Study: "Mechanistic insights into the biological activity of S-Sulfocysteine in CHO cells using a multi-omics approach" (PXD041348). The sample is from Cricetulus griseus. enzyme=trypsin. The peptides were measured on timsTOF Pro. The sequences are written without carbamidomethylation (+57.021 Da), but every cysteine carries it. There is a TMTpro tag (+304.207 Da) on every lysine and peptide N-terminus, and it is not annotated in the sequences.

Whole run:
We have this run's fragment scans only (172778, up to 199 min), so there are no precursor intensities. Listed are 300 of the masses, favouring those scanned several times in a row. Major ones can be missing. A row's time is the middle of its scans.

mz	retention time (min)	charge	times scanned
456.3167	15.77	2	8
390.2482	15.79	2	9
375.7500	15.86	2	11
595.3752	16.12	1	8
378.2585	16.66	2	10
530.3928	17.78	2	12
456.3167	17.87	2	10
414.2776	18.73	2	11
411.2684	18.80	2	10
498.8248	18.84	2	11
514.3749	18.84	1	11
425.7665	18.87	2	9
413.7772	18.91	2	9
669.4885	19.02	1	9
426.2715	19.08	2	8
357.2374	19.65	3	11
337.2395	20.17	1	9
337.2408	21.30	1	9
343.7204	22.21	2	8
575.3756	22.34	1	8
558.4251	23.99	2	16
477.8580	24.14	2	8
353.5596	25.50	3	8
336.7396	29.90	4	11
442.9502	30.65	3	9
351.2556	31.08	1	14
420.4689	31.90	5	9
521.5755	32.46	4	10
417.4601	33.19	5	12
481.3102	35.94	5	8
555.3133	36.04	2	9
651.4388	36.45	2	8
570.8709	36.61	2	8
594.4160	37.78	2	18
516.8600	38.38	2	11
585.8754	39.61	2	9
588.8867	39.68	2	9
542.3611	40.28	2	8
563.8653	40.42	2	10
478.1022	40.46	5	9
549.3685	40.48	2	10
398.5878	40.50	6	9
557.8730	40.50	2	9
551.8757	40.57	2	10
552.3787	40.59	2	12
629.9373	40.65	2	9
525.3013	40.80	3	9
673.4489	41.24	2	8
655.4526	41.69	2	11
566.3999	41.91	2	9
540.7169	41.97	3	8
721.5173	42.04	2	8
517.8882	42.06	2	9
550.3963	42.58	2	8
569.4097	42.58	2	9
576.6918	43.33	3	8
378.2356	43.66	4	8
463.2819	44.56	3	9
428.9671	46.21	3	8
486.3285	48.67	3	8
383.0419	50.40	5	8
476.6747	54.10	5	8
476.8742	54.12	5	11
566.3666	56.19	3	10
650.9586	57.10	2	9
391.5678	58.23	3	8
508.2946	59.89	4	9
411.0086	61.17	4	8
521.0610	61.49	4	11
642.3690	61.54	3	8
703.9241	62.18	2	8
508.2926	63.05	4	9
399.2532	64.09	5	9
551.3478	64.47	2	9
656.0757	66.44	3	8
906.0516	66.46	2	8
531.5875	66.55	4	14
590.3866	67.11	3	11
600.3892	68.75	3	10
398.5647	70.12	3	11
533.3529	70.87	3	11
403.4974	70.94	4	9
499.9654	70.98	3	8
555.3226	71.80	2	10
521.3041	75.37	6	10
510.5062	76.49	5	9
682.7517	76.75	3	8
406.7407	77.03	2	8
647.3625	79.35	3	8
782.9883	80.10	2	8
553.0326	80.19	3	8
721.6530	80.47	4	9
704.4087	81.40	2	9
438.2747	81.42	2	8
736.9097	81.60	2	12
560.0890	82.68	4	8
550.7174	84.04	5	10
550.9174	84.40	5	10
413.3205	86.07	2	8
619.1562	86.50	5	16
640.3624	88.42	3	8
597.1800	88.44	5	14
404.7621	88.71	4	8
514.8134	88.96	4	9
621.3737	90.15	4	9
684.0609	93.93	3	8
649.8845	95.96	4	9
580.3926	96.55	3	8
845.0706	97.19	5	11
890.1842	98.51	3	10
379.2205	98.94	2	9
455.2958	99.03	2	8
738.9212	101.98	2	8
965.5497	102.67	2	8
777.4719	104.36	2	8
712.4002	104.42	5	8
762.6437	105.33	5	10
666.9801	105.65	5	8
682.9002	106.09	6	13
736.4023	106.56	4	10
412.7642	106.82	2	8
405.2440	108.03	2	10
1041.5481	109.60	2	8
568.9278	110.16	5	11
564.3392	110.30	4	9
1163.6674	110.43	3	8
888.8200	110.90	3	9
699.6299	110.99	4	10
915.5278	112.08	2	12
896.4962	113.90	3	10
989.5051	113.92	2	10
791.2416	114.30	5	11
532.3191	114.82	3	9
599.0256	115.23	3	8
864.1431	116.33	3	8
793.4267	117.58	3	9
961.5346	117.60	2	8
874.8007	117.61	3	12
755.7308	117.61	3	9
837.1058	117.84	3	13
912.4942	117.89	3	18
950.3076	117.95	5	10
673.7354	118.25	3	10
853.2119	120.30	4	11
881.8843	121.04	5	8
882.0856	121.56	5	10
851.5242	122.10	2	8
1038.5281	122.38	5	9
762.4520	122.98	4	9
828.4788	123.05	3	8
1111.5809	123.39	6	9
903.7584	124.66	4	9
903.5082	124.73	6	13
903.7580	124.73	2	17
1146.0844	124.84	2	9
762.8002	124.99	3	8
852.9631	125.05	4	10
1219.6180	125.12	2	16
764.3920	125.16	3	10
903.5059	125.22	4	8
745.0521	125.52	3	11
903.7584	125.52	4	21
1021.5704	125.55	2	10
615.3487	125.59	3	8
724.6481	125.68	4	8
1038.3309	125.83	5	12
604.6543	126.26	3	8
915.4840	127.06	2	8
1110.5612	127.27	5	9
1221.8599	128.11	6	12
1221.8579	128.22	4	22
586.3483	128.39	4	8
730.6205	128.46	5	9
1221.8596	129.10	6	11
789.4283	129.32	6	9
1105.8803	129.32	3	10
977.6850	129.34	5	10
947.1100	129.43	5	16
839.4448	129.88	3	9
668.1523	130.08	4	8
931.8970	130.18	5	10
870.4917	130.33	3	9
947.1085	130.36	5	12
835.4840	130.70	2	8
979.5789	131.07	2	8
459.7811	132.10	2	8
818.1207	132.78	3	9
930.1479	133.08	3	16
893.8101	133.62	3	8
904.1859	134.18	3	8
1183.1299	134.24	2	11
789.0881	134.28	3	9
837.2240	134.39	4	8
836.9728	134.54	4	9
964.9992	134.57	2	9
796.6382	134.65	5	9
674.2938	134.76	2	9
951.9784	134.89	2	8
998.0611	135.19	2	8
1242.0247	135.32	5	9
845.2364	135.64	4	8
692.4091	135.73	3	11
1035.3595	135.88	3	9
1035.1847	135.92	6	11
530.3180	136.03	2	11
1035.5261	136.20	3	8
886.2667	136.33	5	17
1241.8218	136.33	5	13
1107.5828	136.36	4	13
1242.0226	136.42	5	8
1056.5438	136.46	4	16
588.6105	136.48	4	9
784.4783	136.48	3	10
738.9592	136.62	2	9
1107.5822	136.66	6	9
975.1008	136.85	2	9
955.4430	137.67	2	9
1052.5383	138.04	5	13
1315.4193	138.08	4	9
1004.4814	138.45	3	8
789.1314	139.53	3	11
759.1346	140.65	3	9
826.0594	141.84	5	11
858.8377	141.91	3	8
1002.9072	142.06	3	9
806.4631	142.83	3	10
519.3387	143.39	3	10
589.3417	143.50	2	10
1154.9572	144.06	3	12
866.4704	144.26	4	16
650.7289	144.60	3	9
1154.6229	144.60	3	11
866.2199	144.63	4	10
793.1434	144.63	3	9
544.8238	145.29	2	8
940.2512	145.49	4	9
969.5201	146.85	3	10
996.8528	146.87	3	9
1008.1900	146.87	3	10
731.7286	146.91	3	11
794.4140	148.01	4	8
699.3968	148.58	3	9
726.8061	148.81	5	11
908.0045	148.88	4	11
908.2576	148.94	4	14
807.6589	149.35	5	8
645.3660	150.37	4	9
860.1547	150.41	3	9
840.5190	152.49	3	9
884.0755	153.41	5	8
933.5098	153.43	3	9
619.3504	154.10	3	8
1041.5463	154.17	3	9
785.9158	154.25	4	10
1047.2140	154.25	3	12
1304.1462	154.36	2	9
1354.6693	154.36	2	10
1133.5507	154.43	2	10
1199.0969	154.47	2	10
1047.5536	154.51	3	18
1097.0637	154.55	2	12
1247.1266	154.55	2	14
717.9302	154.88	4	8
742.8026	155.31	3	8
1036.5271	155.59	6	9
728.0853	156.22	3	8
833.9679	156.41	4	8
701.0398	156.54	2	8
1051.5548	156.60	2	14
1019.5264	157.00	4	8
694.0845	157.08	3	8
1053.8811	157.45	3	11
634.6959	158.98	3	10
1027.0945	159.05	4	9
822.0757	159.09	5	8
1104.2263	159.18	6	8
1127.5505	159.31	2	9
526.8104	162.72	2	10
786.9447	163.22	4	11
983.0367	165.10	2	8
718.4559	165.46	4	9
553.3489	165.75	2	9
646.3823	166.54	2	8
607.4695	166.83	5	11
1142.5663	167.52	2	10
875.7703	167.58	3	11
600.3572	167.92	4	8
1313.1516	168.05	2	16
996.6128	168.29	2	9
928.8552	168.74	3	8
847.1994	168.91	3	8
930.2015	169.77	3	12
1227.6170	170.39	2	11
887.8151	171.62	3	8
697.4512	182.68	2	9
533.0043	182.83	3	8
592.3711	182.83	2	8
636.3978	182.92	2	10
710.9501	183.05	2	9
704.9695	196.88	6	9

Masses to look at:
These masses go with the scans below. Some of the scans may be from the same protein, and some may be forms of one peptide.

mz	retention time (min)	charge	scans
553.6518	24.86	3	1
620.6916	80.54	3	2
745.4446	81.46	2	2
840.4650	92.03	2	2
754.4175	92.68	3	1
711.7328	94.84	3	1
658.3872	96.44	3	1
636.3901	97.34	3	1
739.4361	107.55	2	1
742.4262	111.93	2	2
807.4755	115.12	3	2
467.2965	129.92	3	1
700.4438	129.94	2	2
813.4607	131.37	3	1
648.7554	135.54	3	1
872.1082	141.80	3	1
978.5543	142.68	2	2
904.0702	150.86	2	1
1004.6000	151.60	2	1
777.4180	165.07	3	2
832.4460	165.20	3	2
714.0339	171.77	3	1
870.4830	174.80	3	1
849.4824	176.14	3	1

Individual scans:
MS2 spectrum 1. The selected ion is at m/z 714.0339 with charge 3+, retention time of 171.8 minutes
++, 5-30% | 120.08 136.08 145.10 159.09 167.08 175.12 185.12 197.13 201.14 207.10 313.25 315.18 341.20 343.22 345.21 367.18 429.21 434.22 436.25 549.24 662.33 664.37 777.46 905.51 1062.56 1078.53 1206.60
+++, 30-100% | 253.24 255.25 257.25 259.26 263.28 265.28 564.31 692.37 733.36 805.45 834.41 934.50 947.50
Shortlist:
#1 MQQLEQMLTALDQMR	99%
Source protein: Signal transducer and activator of transcription (I79_011713, G3HLW9)
Marked peaks: 175.12 [y(1)+] | 434.22 [y(3)+] | 549.24 [y(4)+] | 662.33 [y(5)+] | 733.36 [y(6)+] | 834.41 [y(7)+] | 947.50 [y(8)+] | 1078.53 [y(9)+] | 1206.60 [y(10)+] | 436.25 [b(1)+] | 564.31 [b(2)+] | 692.37 [b(3)+] | 805.45 [b(4)+] | 934.50 [b(5)+] | 1062.56 [b(6)+] | 664.37 [a(3)+] | 777.46 [a(4)+]

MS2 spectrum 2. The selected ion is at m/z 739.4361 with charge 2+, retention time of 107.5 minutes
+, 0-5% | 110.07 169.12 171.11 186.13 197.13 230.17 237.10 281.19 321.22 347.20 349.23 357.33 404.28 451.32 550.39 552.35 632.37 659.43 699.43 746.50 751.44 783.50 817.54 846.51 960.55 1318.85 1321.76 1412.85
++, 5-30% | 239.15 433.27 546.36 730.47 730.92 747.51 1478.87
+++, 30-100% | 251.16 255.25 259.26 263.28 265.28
Shortlist:
#1 NVNFFTK	55%
#2 anything else	45%
Source protein: Signal transducer and activator of transcription (I79_011713, G3HLW9), if the peptide is right
Marked peaks: 451.32 [y(1)+] | 699.43 [y(3)+] | 846.51 [y(4)+] | 960.55 [y(5)+] | 632.37 [b(3)+] | 730.92 [prec-NH3++]

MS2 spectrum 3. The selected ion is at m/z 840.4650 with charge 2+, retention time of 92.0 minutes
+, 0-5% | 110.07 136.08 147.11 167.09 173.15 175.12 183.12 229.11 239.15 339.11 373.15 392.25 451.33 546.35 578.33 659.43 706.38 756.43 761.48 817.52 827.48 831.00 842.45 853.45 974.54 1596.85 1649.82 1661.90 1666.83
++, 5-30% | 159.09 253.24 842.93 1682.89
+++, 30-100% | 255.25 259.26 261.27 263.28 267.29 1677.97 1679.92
Shortlist:
#1 SWQFSSTTK	60%
#2 anything else	40%
Source protein: Signal transducer and activator of transcription (I79_011713, G3HLW9), if the peptide is right
Marked peaks: 451.33 [y(1)+] | 827.48 [y(5)+] | 974.54 [y(6)+] | 392.25 [b(1)+] | 578.33 [b(2)+] | 706.38 [b(3)+] | 853.45 [b(4)+] | 1679.92 [prec+] | 159.09 [imm(W)]

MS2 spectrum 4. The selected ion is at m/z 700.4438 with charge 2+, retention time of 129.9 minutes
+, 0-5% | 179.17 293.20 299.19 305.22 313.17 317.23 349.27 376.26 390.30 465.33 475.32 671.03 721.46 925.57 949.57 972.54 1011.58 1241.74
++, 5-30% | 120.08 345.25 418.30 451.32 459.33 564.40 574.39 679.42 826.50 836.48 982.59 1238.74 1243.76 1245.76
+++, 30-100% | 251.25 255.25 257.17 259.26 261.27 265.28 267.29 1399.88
Shortlist:
#1 IGVFDLK	90%
Source protein: Delta(14)-sterol reductase LBR (Lbr, G3GRA0)
Marked peaks: 451.32 [y(1)+] | 564.40 [y(2)+] | 679.42 [y(3)+] | 826.50 [y(4)+] | 925.57 [y(5)+] | 982.59 [y(6)+] | 418.30 [b(1)+] | 475.32 [b(2)+] | 574.39 [b(3)+] | 721.46 [b(4)+] | 836.48 [b(5)+] | 949.57 [b(6)+] | 390.30 [a(1)+] | 1399.88 [prec+] | 120.08 [imm(F)] | 305.22 [cleaved tag]

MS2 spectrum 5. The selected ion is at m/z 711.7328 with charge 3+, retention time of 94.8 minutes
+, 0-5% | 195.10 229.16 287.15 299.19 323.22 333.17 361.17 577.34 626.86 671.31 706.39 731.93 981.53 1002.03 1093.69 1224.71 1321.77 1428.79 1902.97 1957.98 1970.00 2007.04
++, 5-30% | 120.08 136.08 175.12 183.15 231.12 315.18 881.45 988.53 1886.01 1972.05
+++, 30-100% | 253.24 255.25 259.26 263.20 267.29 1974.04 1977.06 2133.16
Shortlist:
#1 CIQNKPLYFADR	55%
#2 anything else	45%
Source protein: Annexin (Anxa2, A0A8C2QG32), if the peptide is right
Marked peaks: 175.12 [y(1)+] | 671.31 [y(5)+] | 881.45 [y(7)+] | 706.39 [b(3)+] | 626.86 [b(5)++] | 731.93 [b(7)++] | 2133.16 [prec+] | 120.08 [imm(F)] | 136.08 [imm(Y)]

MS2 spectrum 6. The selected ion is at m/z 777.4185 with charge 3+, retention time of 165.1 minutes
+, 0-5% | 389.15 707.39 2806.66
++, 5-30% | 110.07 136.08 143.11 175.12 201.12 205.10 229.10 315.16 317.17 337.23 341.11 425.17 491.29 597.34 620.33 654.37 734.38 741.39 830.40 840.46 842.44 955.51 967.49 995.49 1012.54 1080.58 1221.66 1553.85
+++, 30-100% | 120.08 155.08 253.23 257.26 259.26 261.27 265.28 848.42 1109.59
Shortlist:
#1 WENNFLIPGLTSGPPDLR	99%
Source protein: Rab3 GTPase-activating protein catalytic subunit (Rab3gap1, A0A8C2QMQ4)
Marked peaks: 175.12 [y(1)+] | 597.34 [y(5)+] | 654.37 [y(6)+] | 741.39 [y(7)+] | 842.44 [y(8)+] | 955.51 [y(9)+] | 1012.54 [y(10)+] | 1109.59 [y(11)+] | 491.29 [b(1)+] | 620.33 [b(2)+] | 734.38 [b(3)+] | 848.42 [b(4)+] | 995.49 [b(5)+] | 1221.66 [b(7)+] | 830.40 [b(4)-H2O+] | 967.49 [a(5)+] | 155.08 [internal PG] | 120.08 [imm(F)]

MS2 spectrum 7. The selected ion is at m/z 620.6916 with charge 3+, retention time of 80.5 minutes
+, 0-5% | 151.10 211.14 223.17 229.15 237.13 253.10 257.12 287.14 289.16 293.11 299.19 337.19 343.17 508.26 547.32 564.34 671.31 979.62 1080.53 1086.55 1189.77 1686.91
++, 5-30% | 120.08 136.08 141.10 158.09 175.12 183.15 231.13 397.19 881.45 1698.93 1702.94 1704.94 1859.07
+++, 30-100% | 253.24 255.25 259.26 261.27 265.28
Shortlist:
#1 QNKPLYFADR	85%
#2 anything else	15%
Source protein: Annexin (Anxa2, A0A8C2QG32)
Marked peaks: 175.12 [y(1)+] | 508.26 [y(4)+] | 671.31 [y(5)+] | 881.45 [y(7)+] | 547.32 [b(2)+] | 979.62 [b(3)+] | 1189.77 [b(5)+] | 158.09 [y(1)-NH3+] | 343.17 [y(3)-H2O+] | 120.08 [imm(F)] | 136.08 [imm(Y)]

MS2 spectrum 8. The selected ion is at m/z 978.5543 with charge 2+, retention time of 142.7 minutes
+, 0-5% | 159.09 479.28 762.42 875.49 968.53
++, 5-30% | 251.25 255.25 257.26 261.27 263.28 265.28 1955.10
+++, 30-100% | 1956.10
Shortlist:
#1 SSPWLITTWEK	90%
Source protein: Transmembrane protein 19 (LOC100760567, A0A9J7F5Y2)
Marked peaks: 968.53 [y(5)+] | 479.28 [b(2)+] | 762.42 [b(4)+] | 875.49 [b(5)+] | 1956.10 [prec+] | 159.09 [imm(W)]

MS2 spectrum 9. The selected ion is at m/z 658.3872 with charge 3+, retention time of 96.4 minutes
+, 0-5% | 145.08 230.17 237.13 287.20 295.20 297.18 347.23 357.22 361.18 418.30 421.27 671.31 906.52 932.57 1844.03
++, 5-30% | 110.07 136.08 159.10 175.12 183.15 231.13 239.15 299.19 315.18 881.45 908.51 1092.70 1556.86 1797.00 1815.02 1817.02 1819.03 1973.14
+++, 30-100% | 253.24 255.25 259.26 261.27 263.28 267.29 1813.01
Compared with scan 7, the neutral mass is about 113.09 Da heavier. The peaks in common include scan 7's y(1)+, y(5)+ and y(7)+. Moved by the same mass: that scan's b(3)+ to 1092.70 (b(4)+ here).
Shortlist:
#1 IQNKPLYFADR	70%
#2 anything else	30%
Source protein: Annexin (Anxa2, A0A8C2QG32), if the peptide is right
Marked peaks: 175.12 [y(1)+] | 361.18 [y(3)+] | 671.31 [y(5)+] | 881.45 [y(7)+] | 418.30 [b(1)+] | 1092.70 [b(4)+] | 1973.14 [prec+] | 136.08 [imm(Y)]

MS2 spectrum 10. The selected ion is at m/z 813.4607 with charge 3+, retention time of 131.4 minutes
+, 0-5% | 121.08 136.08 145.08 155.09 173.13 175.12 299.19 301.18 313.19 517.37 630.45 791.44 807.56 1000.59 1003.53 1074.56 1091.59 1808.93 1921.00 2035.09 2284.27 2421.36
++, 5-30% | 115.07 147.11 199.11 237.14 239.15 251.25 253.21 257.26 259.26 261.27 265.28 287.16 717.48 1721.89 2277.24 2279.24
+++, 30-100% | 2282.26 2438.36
Shortlist:
#1 VILSPEGSFIATQYSLRPR	90%
Source protein: Delta(14)-sterol reductase LBR (Lbr, G3GRA0)
Marked peaks: 175.12 [y(1)+] | 1091.59 [y(9)+] | 1721.89 [y(15)+] | 1808.93 [y(16)+] | 2035.09 [y(18)+] | 517.37 [b(2)+] | 630.45 [b(3)+] | 717.48 [b(4)+] | 1000.59 [b(7)+] | 1003.53 [y(8)-NH3+] | 1074.56 [y(9)-NH3+] | 2438.36 [prec+] | 136.08 [imm(Y)]

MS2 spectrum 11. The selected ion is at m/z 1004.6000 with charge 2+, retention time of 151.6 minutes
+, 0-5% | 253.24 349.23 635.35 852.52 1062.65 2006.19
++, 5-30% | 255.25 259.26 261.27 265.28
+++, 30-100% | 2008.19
Shortlist:
#1 IGCPLTPLPPVSIAIR	60%
#2 anything else	40%
Source protein: Rab3 GTPase-activating protein catalytic subunit (Rab3gap1, A0A8C2QMQ4), if the peptide is right
Marked peaks: 852.52 [y(8)+] | 1062.65 [y(10)+] | 635.35 [b(3)+] | 2008.19 [prec+]

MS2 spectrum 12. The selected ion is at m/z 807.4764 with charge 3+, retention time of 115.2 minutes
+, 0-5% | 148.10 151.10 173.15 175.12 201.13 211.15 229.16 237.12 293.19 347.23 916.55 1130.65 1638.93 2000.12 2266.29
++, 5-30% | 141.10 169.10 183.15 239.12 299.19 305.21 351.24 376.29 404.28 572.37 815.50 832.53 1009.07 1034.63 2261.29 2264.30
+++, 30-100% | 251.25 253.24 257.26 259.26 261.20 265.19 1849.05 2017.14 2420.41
Shortlist:
#1 VPAPLETFQVTTPQRK	90%
Source protein: Delta(14)-sterol reductase LBR (Lbr, G3GRA0)
Marked peaks: 832.53 [y(4)+] | 1034.63 [y(6)+] | 1638.93 [y(11)+] | 1849.05 [y(13)+] | 2017.14 [y(15)+] | 1009.07 [y(15)++] | 404.28 [b(1)+] | 572.37 [b(3)+] | 815.50 [y(4)-NH3+] | 916.55 [y(5)-NH3+] | 2000.12 [y(15)-NH3+] | 376.29 [a(1)+] | 2420.41 [prec+] | 305.21 [cleaved tag]

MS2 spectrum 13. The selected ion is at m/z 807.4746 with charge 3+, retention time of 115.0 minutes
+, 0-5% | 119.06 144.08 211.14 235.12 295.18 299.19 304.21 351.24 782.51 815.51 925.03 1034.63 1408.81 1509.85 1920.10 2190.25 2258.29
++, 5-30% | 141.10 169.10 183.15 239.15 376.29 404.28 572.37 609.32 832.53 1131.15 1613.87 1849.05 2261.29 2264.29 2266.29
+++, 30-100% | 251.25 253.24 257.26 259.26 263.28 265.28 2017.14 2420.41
Same precursor as scan 12 and at about the same time. Recurring here: that scan's b(1)+, b(3)+, y(4)+, y(6)+, y(13)+ and y(15)+.
Shortlist:
#1 VPAPLETFQVTTPQRK	99%
Source protein: Delta(14)-sterol reductase LBR (Lbr, G3GRA0)
Marked peaks: 304.21 [y(2)++] | 832.53 [y(4)+] | 1034.63 [y(6)+] | 1408.81 [y(9)+] | 1509.85 [y(10)+] | 1849.05 [y(13)+] | 925.03 [y(13)++] | 1920.10 [y(14)+] | 2017.14 [y(15)+] | 404.28 [b(1)+] | 572.37 [b(3)+] | 782.51 [b(5)+] | 815.51 [y(4)-NH3+] | 376.29 [a(1)+] | 2420.41 [prec+]

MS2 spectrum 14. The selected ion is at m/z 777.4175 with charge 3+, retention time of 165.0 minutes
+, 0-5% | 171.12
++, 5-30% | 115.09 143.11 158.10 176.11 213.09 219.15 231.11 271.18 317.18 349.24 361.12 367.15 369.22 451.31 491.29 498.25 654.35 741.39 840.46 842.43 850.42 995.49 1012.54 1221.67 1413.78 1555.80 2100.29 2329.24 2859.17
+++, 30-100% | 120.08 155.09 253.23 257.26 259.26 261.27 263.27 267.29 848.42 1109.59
The same precursor as scan 6 and at about the same time. Shared peaks include scan 6's b(4)+, b(5)+, b(7)+, y(6)+, y(7)+, y(8)+, y(10)+ and y(11)+.
Shortlist:
#1 WENNFLIPGLTSGPPDLR	90%
Source protein: Rab3 GTPase-activating protein catalytic subunit (Rab3gap1, A0A8C2QMQ4)
Marked peaks: 654.35 [y(6)+] | 741.39 [y(7)+] | 842.43 [y(8)+] | 1012.54 [y(10)+] | 1109.59 [y(11)+] | 491.29 [b(1)+] | 848.42 [b(4)+] | 995.49 [b(5)+] | 1221.67 [b(7)+] | 158.10 [y(1)-NH3+] | 120.08 [imm(F)]

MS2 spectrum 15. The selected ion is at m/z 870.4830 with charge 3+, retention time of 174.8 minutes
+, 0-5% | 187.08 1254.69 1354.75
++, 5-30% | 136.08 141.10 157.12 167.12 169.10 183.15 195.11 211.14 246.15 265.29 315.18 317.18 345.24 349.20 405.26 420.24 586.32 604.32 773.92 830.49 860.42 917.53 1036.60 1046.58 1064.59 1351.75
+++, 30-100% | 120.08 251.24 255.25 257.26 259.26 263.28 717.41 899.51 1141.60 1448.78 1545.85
Shortlist:
#1 DPSLLSFPPPLPALGELWEAR	99%
Source protein: Delta(14)-sterol reductase LBR (Lbr, G3GRA0)
Marked peaks: 246.15 [y(2)+] | 860.42 [y(7)+] | 1141.60 [y(10)+] | 1254.69 [y(11)+] | 1351.75 [y(12)+] | 1448.78 [y(13)+] | 1545.85 [y(14)+] | 420.24 [b(1)+] | 604.32 [b(3)+] | 717.41 [b(4)+] | 830.49 [b(5)+] | 917.53 [b(6)+] | 1064.59 [b(7)+] | 586.32 [b(3)-H2O+] | 899.51 [b(6)-H2O+] | 1046.58 [b(7)-H2O+] | 1036.60 [a(7)+] | 167.12 [internal PP-CO] | 195.11 [internal PP] | 120.08 [imm(F)]

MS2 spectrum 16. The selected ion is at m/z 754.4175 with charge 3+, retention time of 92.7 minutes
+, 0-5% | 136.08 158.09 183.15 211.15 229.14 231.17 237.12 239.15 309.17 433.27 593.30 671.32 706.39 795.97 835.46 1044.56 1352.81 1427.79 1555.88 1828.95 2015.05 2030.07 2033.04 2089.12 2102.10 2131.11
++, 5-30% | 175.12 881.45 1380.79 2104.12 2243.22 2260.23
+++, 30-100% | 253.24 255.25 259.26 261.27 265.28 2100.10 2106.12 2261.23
Compared with scan 7, the neutral mass is about 401.18 Da heavier. Shared peaks include that scan's y(1)+, y(5)+ and y(7)+. Moved by the same mass: scan 7's b(3)+ to 1380.79 (b(6)+ here).
Shortlist:
#1 QCIQNKPLYFADR	90%
Source protein: Annexin (Anxa2, A0A8C2QG32)
Marked peaks: 175.12 [y(1)+] | 671.32 [y(5)+] | 881.45 [y(7)+] | 1427.79 [y(9)+] | 1555.88 [y(10)+] | 1828.95 [y(12)+] | 433.27 [b(1)+] | 593.30 [b(2)+] | 706.39 [b(3)+] | 1380.79 [b(6)+] | 795.97 [b(8)++] | 2261.23 [prec+] | 136.08 [imm(Y)]

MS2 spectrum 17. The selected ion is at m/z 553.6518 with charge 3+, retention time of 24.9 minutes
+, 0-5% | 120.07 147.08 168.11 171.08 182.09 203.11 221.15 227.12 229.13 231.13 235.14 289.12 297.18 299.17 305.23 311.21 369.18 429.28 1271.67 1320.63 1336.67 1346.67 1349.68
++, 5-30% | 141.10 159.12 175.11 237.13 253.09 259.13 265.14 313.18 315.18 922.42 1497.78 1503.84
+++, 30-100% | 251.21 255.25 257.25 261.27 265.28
Shortlist:
#1 KGGSTSSSPSR	60%
#2 anything else	40%
Source protein: Delta(14)-sterol reductase LBR (Lbr, G3GRA0), if the peptide is right
Marked peaks: 922.42 [y(10)+]

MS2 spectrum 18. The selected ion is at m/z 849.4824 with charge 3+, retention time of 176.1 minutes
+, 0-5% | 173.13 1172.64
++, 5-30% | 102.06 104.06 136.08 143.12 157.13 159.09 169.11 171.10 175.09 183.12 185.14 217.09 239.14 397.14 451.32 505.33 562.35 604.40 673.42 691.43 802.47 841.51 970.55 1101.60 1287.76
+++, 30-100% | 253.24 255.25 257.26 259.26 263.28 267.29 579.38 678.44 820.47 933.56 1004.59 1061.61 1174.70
Shortlist:
#1 SIVSELAGLLSAMEYVQK	99%
Source protein: Signal transducer and activator of transcription (I79_011713, G3HLW9)
Marked peaks: 451.32 [y(1)+] | 579.38 [y(2)+] | 678.44 [y(3)+] | 841.51 [y(4)+] | 970.55 [y(5)+] | 1101.60 [y(6)+] | 1172.64 [y(7)+] | 505.33 [b(2)+] | 604.40 [b(3)+] | 691.43 [b(4)+] | 820.47 [b(5)+] | 933.56 [b(6)+] | 1004.59 [b(7)+] | 1061.61 [b(8)+] | 1174.70 [b(9)+] | 562.35 [y(2)-NH3+] | 673.42 [b(4)-H2O+] | 802.47 [b(5)-H2O+] | 102.06 [imm(E)] | 104.06 [imm(M)] | 136.08 [imm(Y)]

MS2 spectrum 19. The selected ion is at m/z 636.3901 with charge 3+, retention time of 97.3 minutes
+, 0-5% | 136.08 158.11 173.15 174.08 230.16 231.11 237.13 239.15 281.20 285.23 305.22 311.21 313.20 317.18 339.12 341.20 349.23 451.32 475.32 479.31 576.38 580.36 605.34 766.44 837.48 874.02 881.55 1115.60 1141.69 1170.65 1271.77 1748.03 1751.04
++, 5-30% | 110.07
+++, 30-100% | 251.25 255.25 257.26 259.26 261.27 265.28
Shortlist:
#1 KYGLAWEK	90%
Source protein: Delta(14)-sterol reductase LBR (Lbr, G3GRA0)
Marked peaks: 451.32 [y(1)+] | 580.36 [y(2)+] | 766.44 [y(3)+] | 837.48 [y(4)+] | 1170.65 [y(7)+] | 479.31 [b(3)++] | 136.08 [imm(Y)] | 305.22 [cleaved tag]

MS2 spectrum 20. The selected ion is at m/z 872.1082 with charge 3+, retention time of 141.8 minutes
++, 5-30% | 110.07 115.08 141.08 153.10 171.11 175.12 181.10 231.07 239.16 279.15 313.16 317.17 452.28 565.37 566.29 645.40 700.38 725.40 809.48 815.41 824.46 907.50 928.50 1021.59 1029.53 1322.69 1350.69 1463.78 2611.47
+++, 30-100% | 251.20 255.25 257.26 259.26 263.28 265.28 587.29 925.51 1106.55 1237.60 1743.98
Shortlist:
#1 FICVTPTTCSNTIDLPMSPR	99%
Source protein: Signal transducer and activator of transcription (I79_011713, G3HLW9)
Marked peaks: 175.12 [y(1)+] | 587.29 [y(5)+] | 700.38 [y(6)+] | 815.41 [y(7)+] | 928.50 [y(8)+] | 1029.53 [y(9)+] | 452.28 [b(1)+] | 565.37 [b(2)+] | 725.40 [b(3)+] | 824.46 [b(4)+] | 925.51 [b(5)+] | 907.50 [b(5)-H2O+]

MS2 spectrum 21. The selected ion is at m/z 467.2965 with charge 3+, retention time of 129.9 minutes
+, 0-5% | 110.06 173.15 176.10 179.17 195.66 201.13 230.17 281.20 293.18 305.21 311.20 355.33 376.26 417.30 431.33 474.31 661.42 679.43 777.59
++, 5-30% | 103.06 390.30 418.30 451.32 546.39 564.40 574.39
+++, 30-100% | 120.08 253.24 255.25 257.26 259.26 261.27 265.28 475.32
Same neutral mass as scan 4, at another charge and at about the same time. The peaks in common include that scan's b(1)+, b(2)+, b(3)+, y(1)+, y(2)+ and y(3)+.
Shortlist:
#1 IGVFDLK	99%
Source protein: Delta(14)-sterol reductase LBR (Lbr, G3GRA0)
Marked peaks: 451.32 [y(1)+] | 564.40 [y(2)+] | 679.43 [y(3)+] | 418.30 [b(1)+] | 475.32 [b(2)+] | 574.39 [b(3)+] | 661.42 [y(3)-H2O+] | 390.30 [a(1)+] | 546.39 [a(3)+] | 120.08 [imm(F)] | 305.21 [cleaved tag]

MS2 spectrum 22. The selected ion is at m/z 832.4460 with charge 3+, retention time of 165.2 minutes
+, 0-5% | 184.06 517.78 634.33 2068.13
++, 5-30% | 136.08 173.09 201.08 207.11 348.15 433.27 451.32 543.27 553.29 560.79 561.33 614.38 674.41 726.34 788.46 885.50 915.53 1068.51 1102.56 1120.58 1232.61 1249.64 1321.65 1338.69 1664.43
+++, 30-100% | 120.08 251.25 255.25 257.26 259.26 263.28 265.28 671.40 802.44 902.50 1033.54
Shortlist:
#1 QQLNNMSFAEIIMGYK	99%
Source protein: Signal transducer and activator of transcription (I79_011713, G3HLW9)
Marked peaks: 451.32 [y(1)+] | 614.38 [y(2)+] | 671.40 [y(3)+] | 802.44 [y(4)+] | 915.53 [y(5)+] | 433.27 [b(1)+] | 561.33 [b(2)+] | 674.41 [b(3)+] | 788.46 [b(4)+] | 902.50 [b(5)+] | 1033.54 [b(6)+] | 1120.58 [b(7)+] | 1338.69 [b(9)+] | 1102.56 [b(7)-H2O+] | 1249.64 [b(8)-H2O+] | 1321.65 [b(9)-NH3+] | 348.15 [internal FAE] | 120.08 [imm(F)] | 136.08 [imm(Y)]

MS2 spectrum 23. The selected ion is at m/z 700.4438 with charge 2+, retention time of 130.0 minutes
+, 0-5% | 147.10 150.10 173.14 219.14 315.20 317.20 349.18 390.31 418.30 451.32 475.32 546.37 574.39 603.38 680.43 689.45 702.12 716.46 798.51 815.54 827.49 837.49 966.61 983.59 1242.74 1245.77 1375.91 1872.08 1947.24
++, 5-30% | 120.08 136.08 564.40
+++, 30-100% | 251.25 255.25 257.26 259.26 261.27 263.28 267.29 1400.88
The same precursor as scan 4 and at about the same time. The peaks in common include that scan's b(1)+, b(2)+, b(3)+, y(1)+ and y(2)+.
Shortlist:
#1 IGVFDLK	90%
Source protein: Delta(14)-sterol reductase LBR (Lbr, G3GRA0)
Marked peaks: 451.32 [y(1)+] | 564.40 [y(2)+] | 418.30 [b(1)+] | 475.32 [b(2)+] | 574.39 [b(3)+] | 390.31 [a(1)+] | 120.08 [imm(F)]

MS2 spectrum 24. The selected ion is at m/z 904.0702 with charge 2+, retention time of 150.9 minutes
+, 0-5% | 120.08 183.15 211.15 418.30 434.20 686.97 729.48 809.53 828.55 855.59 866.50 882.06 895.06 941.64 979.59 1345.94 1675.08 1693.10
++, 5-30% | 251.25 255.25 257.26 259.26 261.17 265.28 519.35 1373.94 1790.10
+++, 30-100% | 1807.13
Shortlist:
#1 LTPLVLKPFGN	99%
Source protein: Delta(14)-sterol reductase LBR (Lbr, G3GRA0)
Marked peaks: 434.20 [y(4)+] | 866.50 [y(5)+] | 979.59 [y(6)+] | 418.30 [b(1)+] | 519.35 [b(2)+] | 729.48 [b(4)+] | 828.55 [b(5)+] | 941.64 [b(6)+] | 1373.94 [b(7)+] | 809.53 [b(9)++] | 1675.08 [b(10)+] | 1345.94 [a(7)+] | 895.06 [prec-H2O++] | 1807.13 [prec+] | 120.08 [imm(F)]

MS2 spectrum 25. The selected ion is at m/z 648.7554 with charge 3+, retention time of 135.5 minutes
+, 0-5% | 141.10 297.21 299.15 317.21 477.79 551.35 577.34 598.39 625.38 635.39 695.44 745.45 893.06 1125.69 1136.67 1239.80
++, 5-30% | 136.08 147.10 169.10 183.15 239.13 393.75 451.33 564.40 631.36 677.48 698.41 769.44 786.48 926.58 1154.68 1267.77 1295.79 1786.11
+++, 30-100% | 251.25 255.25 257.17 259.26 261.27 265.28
Shortlist:
#1 RPIDPALSLLIK	90%
Source protein: ESF1 homolog isoform X3 (Esf1, A0A9J7JV48)
Marked peaks: 451.33 [y(1)+] | 564.40 [y(2)+] | 677.48 [y(3)+] | 786.48 [b(4)+] | 393.75 [b(4)++] | 477.79 [b(6)++] | 1154.68 [b(8)+] | 1267.77 [b(9)+] | 769.44 [b(4)-NH3+] | 1136.67 [b(8)-H2O+] | 625.38 [b(9)-H2O++]

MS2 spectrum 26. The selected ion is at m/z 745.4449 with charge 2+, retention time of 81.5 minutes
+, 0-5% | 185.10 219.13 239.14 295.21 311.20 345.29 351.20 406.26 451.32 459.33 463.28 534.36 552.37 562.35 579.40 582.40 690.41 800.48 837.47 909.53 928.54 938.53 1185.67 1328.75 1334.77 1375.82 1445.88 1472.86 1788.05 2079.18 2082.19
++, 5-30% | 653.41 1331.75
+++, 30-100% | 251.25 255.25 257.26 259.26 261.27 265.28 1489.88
Shortlist:
#1 TGVQFTTK	90%
Source protein: Signal transducer and activator of transcription (I79_011713, G3HLW9)
Marked peaks: 451.32 [y(1)+] | 552.37 [y(2)+] | 653.41 [y(3)+] | 800.48 [y(4)+] | 928.54 [y(5)+] | 406.26 [b(1)+] | 463.28 [b(2)+] | 562.35 [b(3)+] | 690.41 [b(4)+] | 837.47 [b(5)+] | 938.53 [b(6)+] | 534.36 [a(3)+] | 1489.88 [prec+]

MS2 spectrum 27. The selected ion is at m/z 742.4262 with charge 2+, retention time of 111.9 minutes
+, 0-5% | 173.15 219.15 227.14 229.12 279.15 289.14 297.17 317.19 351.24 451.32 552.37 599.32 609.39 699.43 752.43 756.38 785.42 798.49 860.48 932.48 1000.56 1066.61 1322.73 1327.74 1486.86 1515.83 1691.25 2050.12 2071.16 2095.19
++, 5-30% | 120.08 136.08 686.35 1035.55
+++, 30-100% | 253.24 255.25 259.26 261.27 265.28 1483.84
Shortlist:
#1 MYSVFTK	90%
Source protein: Rab3 GTPase-activating protein catalytic subunit (Rab3gap1, A0A8C2QMQ4)
Marked peaks: 451.32 [y(1)+] | 552.37 [y(2)+] | 699.43 [y(3)+] | 599.32 [b(2)+] | 686.35 [b(3)+] | 785.42 [b(4)+] | 932.48 [b(5)+] | 1483.84 [prec+] | 120.08 [imm(F)] | 136.08 [imm(Y)]

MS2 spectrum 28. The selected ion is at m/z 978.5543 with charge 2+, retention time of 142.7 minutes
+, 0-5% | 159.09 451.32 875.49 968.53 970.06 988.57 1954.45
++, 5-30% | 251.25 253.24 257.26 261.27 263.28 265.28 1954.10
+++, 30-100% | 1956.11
Shortlist:
#1 SSPWLITTWEK	90%
Source protein: Transmembrane protein 19 (LOC100760567, A0A9J7F5Y2)
Marked peaks: 451.32 [y(1)+] | 968.53 [y(5)+] | 875.49 [b(5)+] | 988.57 [b(6)+] | 970.06 [prec-NH3++] | 1956.11 [prec+] | 159.09 [imm(W)]

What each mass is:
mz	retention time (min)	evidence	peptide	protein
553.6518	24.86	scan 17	KGGSTSSSPSR (uncertain)	Lbr, if the peptide is right
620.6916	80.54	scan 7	QNKPLYFADR	Anxa2
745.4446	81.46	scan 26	TGVQFTTK	Signal transducer and activator of transcription (G3HLW9)
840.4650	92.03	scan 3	SWQFSSTTK (uncertain)	Signal transducer and activator of transcription (G3HLW9), if the peptide is right
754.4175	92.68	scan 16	QCIQNKPLYFADR	Anxa2
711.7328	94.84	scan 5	CIQNKPLYFADR (uncertain)	Anxa2, if the peptide is right
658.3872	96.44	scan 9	IQNKPLYFADR (uncertain)	Anxa2, if the peptide is right
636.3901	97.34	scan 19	KYGLAWEK	Lbr
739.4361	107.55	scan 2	NVNFFTK (uncertain)	Signal transducer and activator of transcription (G3HLW9), if the peptide is right
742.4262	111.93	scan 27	MYSVFTK	Rab3gap1
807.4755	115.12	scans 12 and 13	VPAPLETFQVTTPQRK	Lbr
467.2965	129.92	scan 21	IGVFDLK	Lbr
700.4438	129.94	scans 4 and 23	IGVFDLK	Lbr
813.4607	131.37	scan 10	VILSPEGSFIATQYSLRPR	Lbr
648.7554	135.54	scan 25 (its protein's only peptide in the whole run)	RPIDPALSLLIK	Esf1 (rests on one peptide)
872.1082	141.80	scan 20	FICVTPTTCSNTIDLPMSPR	Signal transducer and activator of transcription (G3HLW9)
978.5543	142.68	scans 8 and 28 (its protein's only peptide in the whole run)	SSPWLITTWEK	Transmembrane protein 19 (A0A9J7F5Y2) (rests on one peptide)
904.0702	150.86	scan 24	LTPLVLKPFGN	Lbr
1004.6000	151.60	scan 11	IGCPLTPLPPVSIAIR (uncertain)	Rab3gap1, if the peptide is right
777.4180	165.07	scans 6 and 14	WENNFLIPGLTSGPPDLR	Rab3gap1
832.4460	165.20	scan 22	QQLNNMSFAEIIMGYK	Signal transducer and activator of transcription (G3HLW9)
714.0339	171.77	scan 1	MQQLEQMLTALDQMR	Signal transducer and activator of transcription (G3HLW9)
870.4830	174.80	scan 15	DPSLLSFPPPLPALGELWEAR	Lbr
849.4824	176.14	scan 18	SIVSELAGLLSAMEYVQK	Signal transducer and activator of transcription (G3HLW9)

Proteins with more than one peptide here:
- Scans 1, 18, 20, 22 and 26: 5 peptides of Signal transducer and activator of transcription (I79_011713, G3HLW9). These scans cover residues 200-214, 216-233, 341-348, 643-658 and 710-729 of its 770 residues. Scans 2 and 3 may belong here too.
- Scans 4, 10, 12, 13, 15, 19, 21, 23 and 24: 6 peptides of Delta(14)-sterol reductase LBR (Lbr, G3GRA0). These scans cover residues 120-130, 156-174, 194-209, 241-261, 382-388 and 598-605 of its 619 residues. Scan 17 may belong here too.
- Scans 6, 14 and 27: 2 peptides of Rab3 GTPase-activating protein catalytic subunit (Rab3gap1, A0A8C2QMQ4). These scans cover residues 491-508 and 966-972 of its 988 residues. Scan 11 may belong here too.
- Scans 7 and 16: 2 peptides of Annexin (Anxa2, A0A8C2QG32). These scans cover residues 261-273 of its 339 residues. Scans 5 and 9 may belong here too.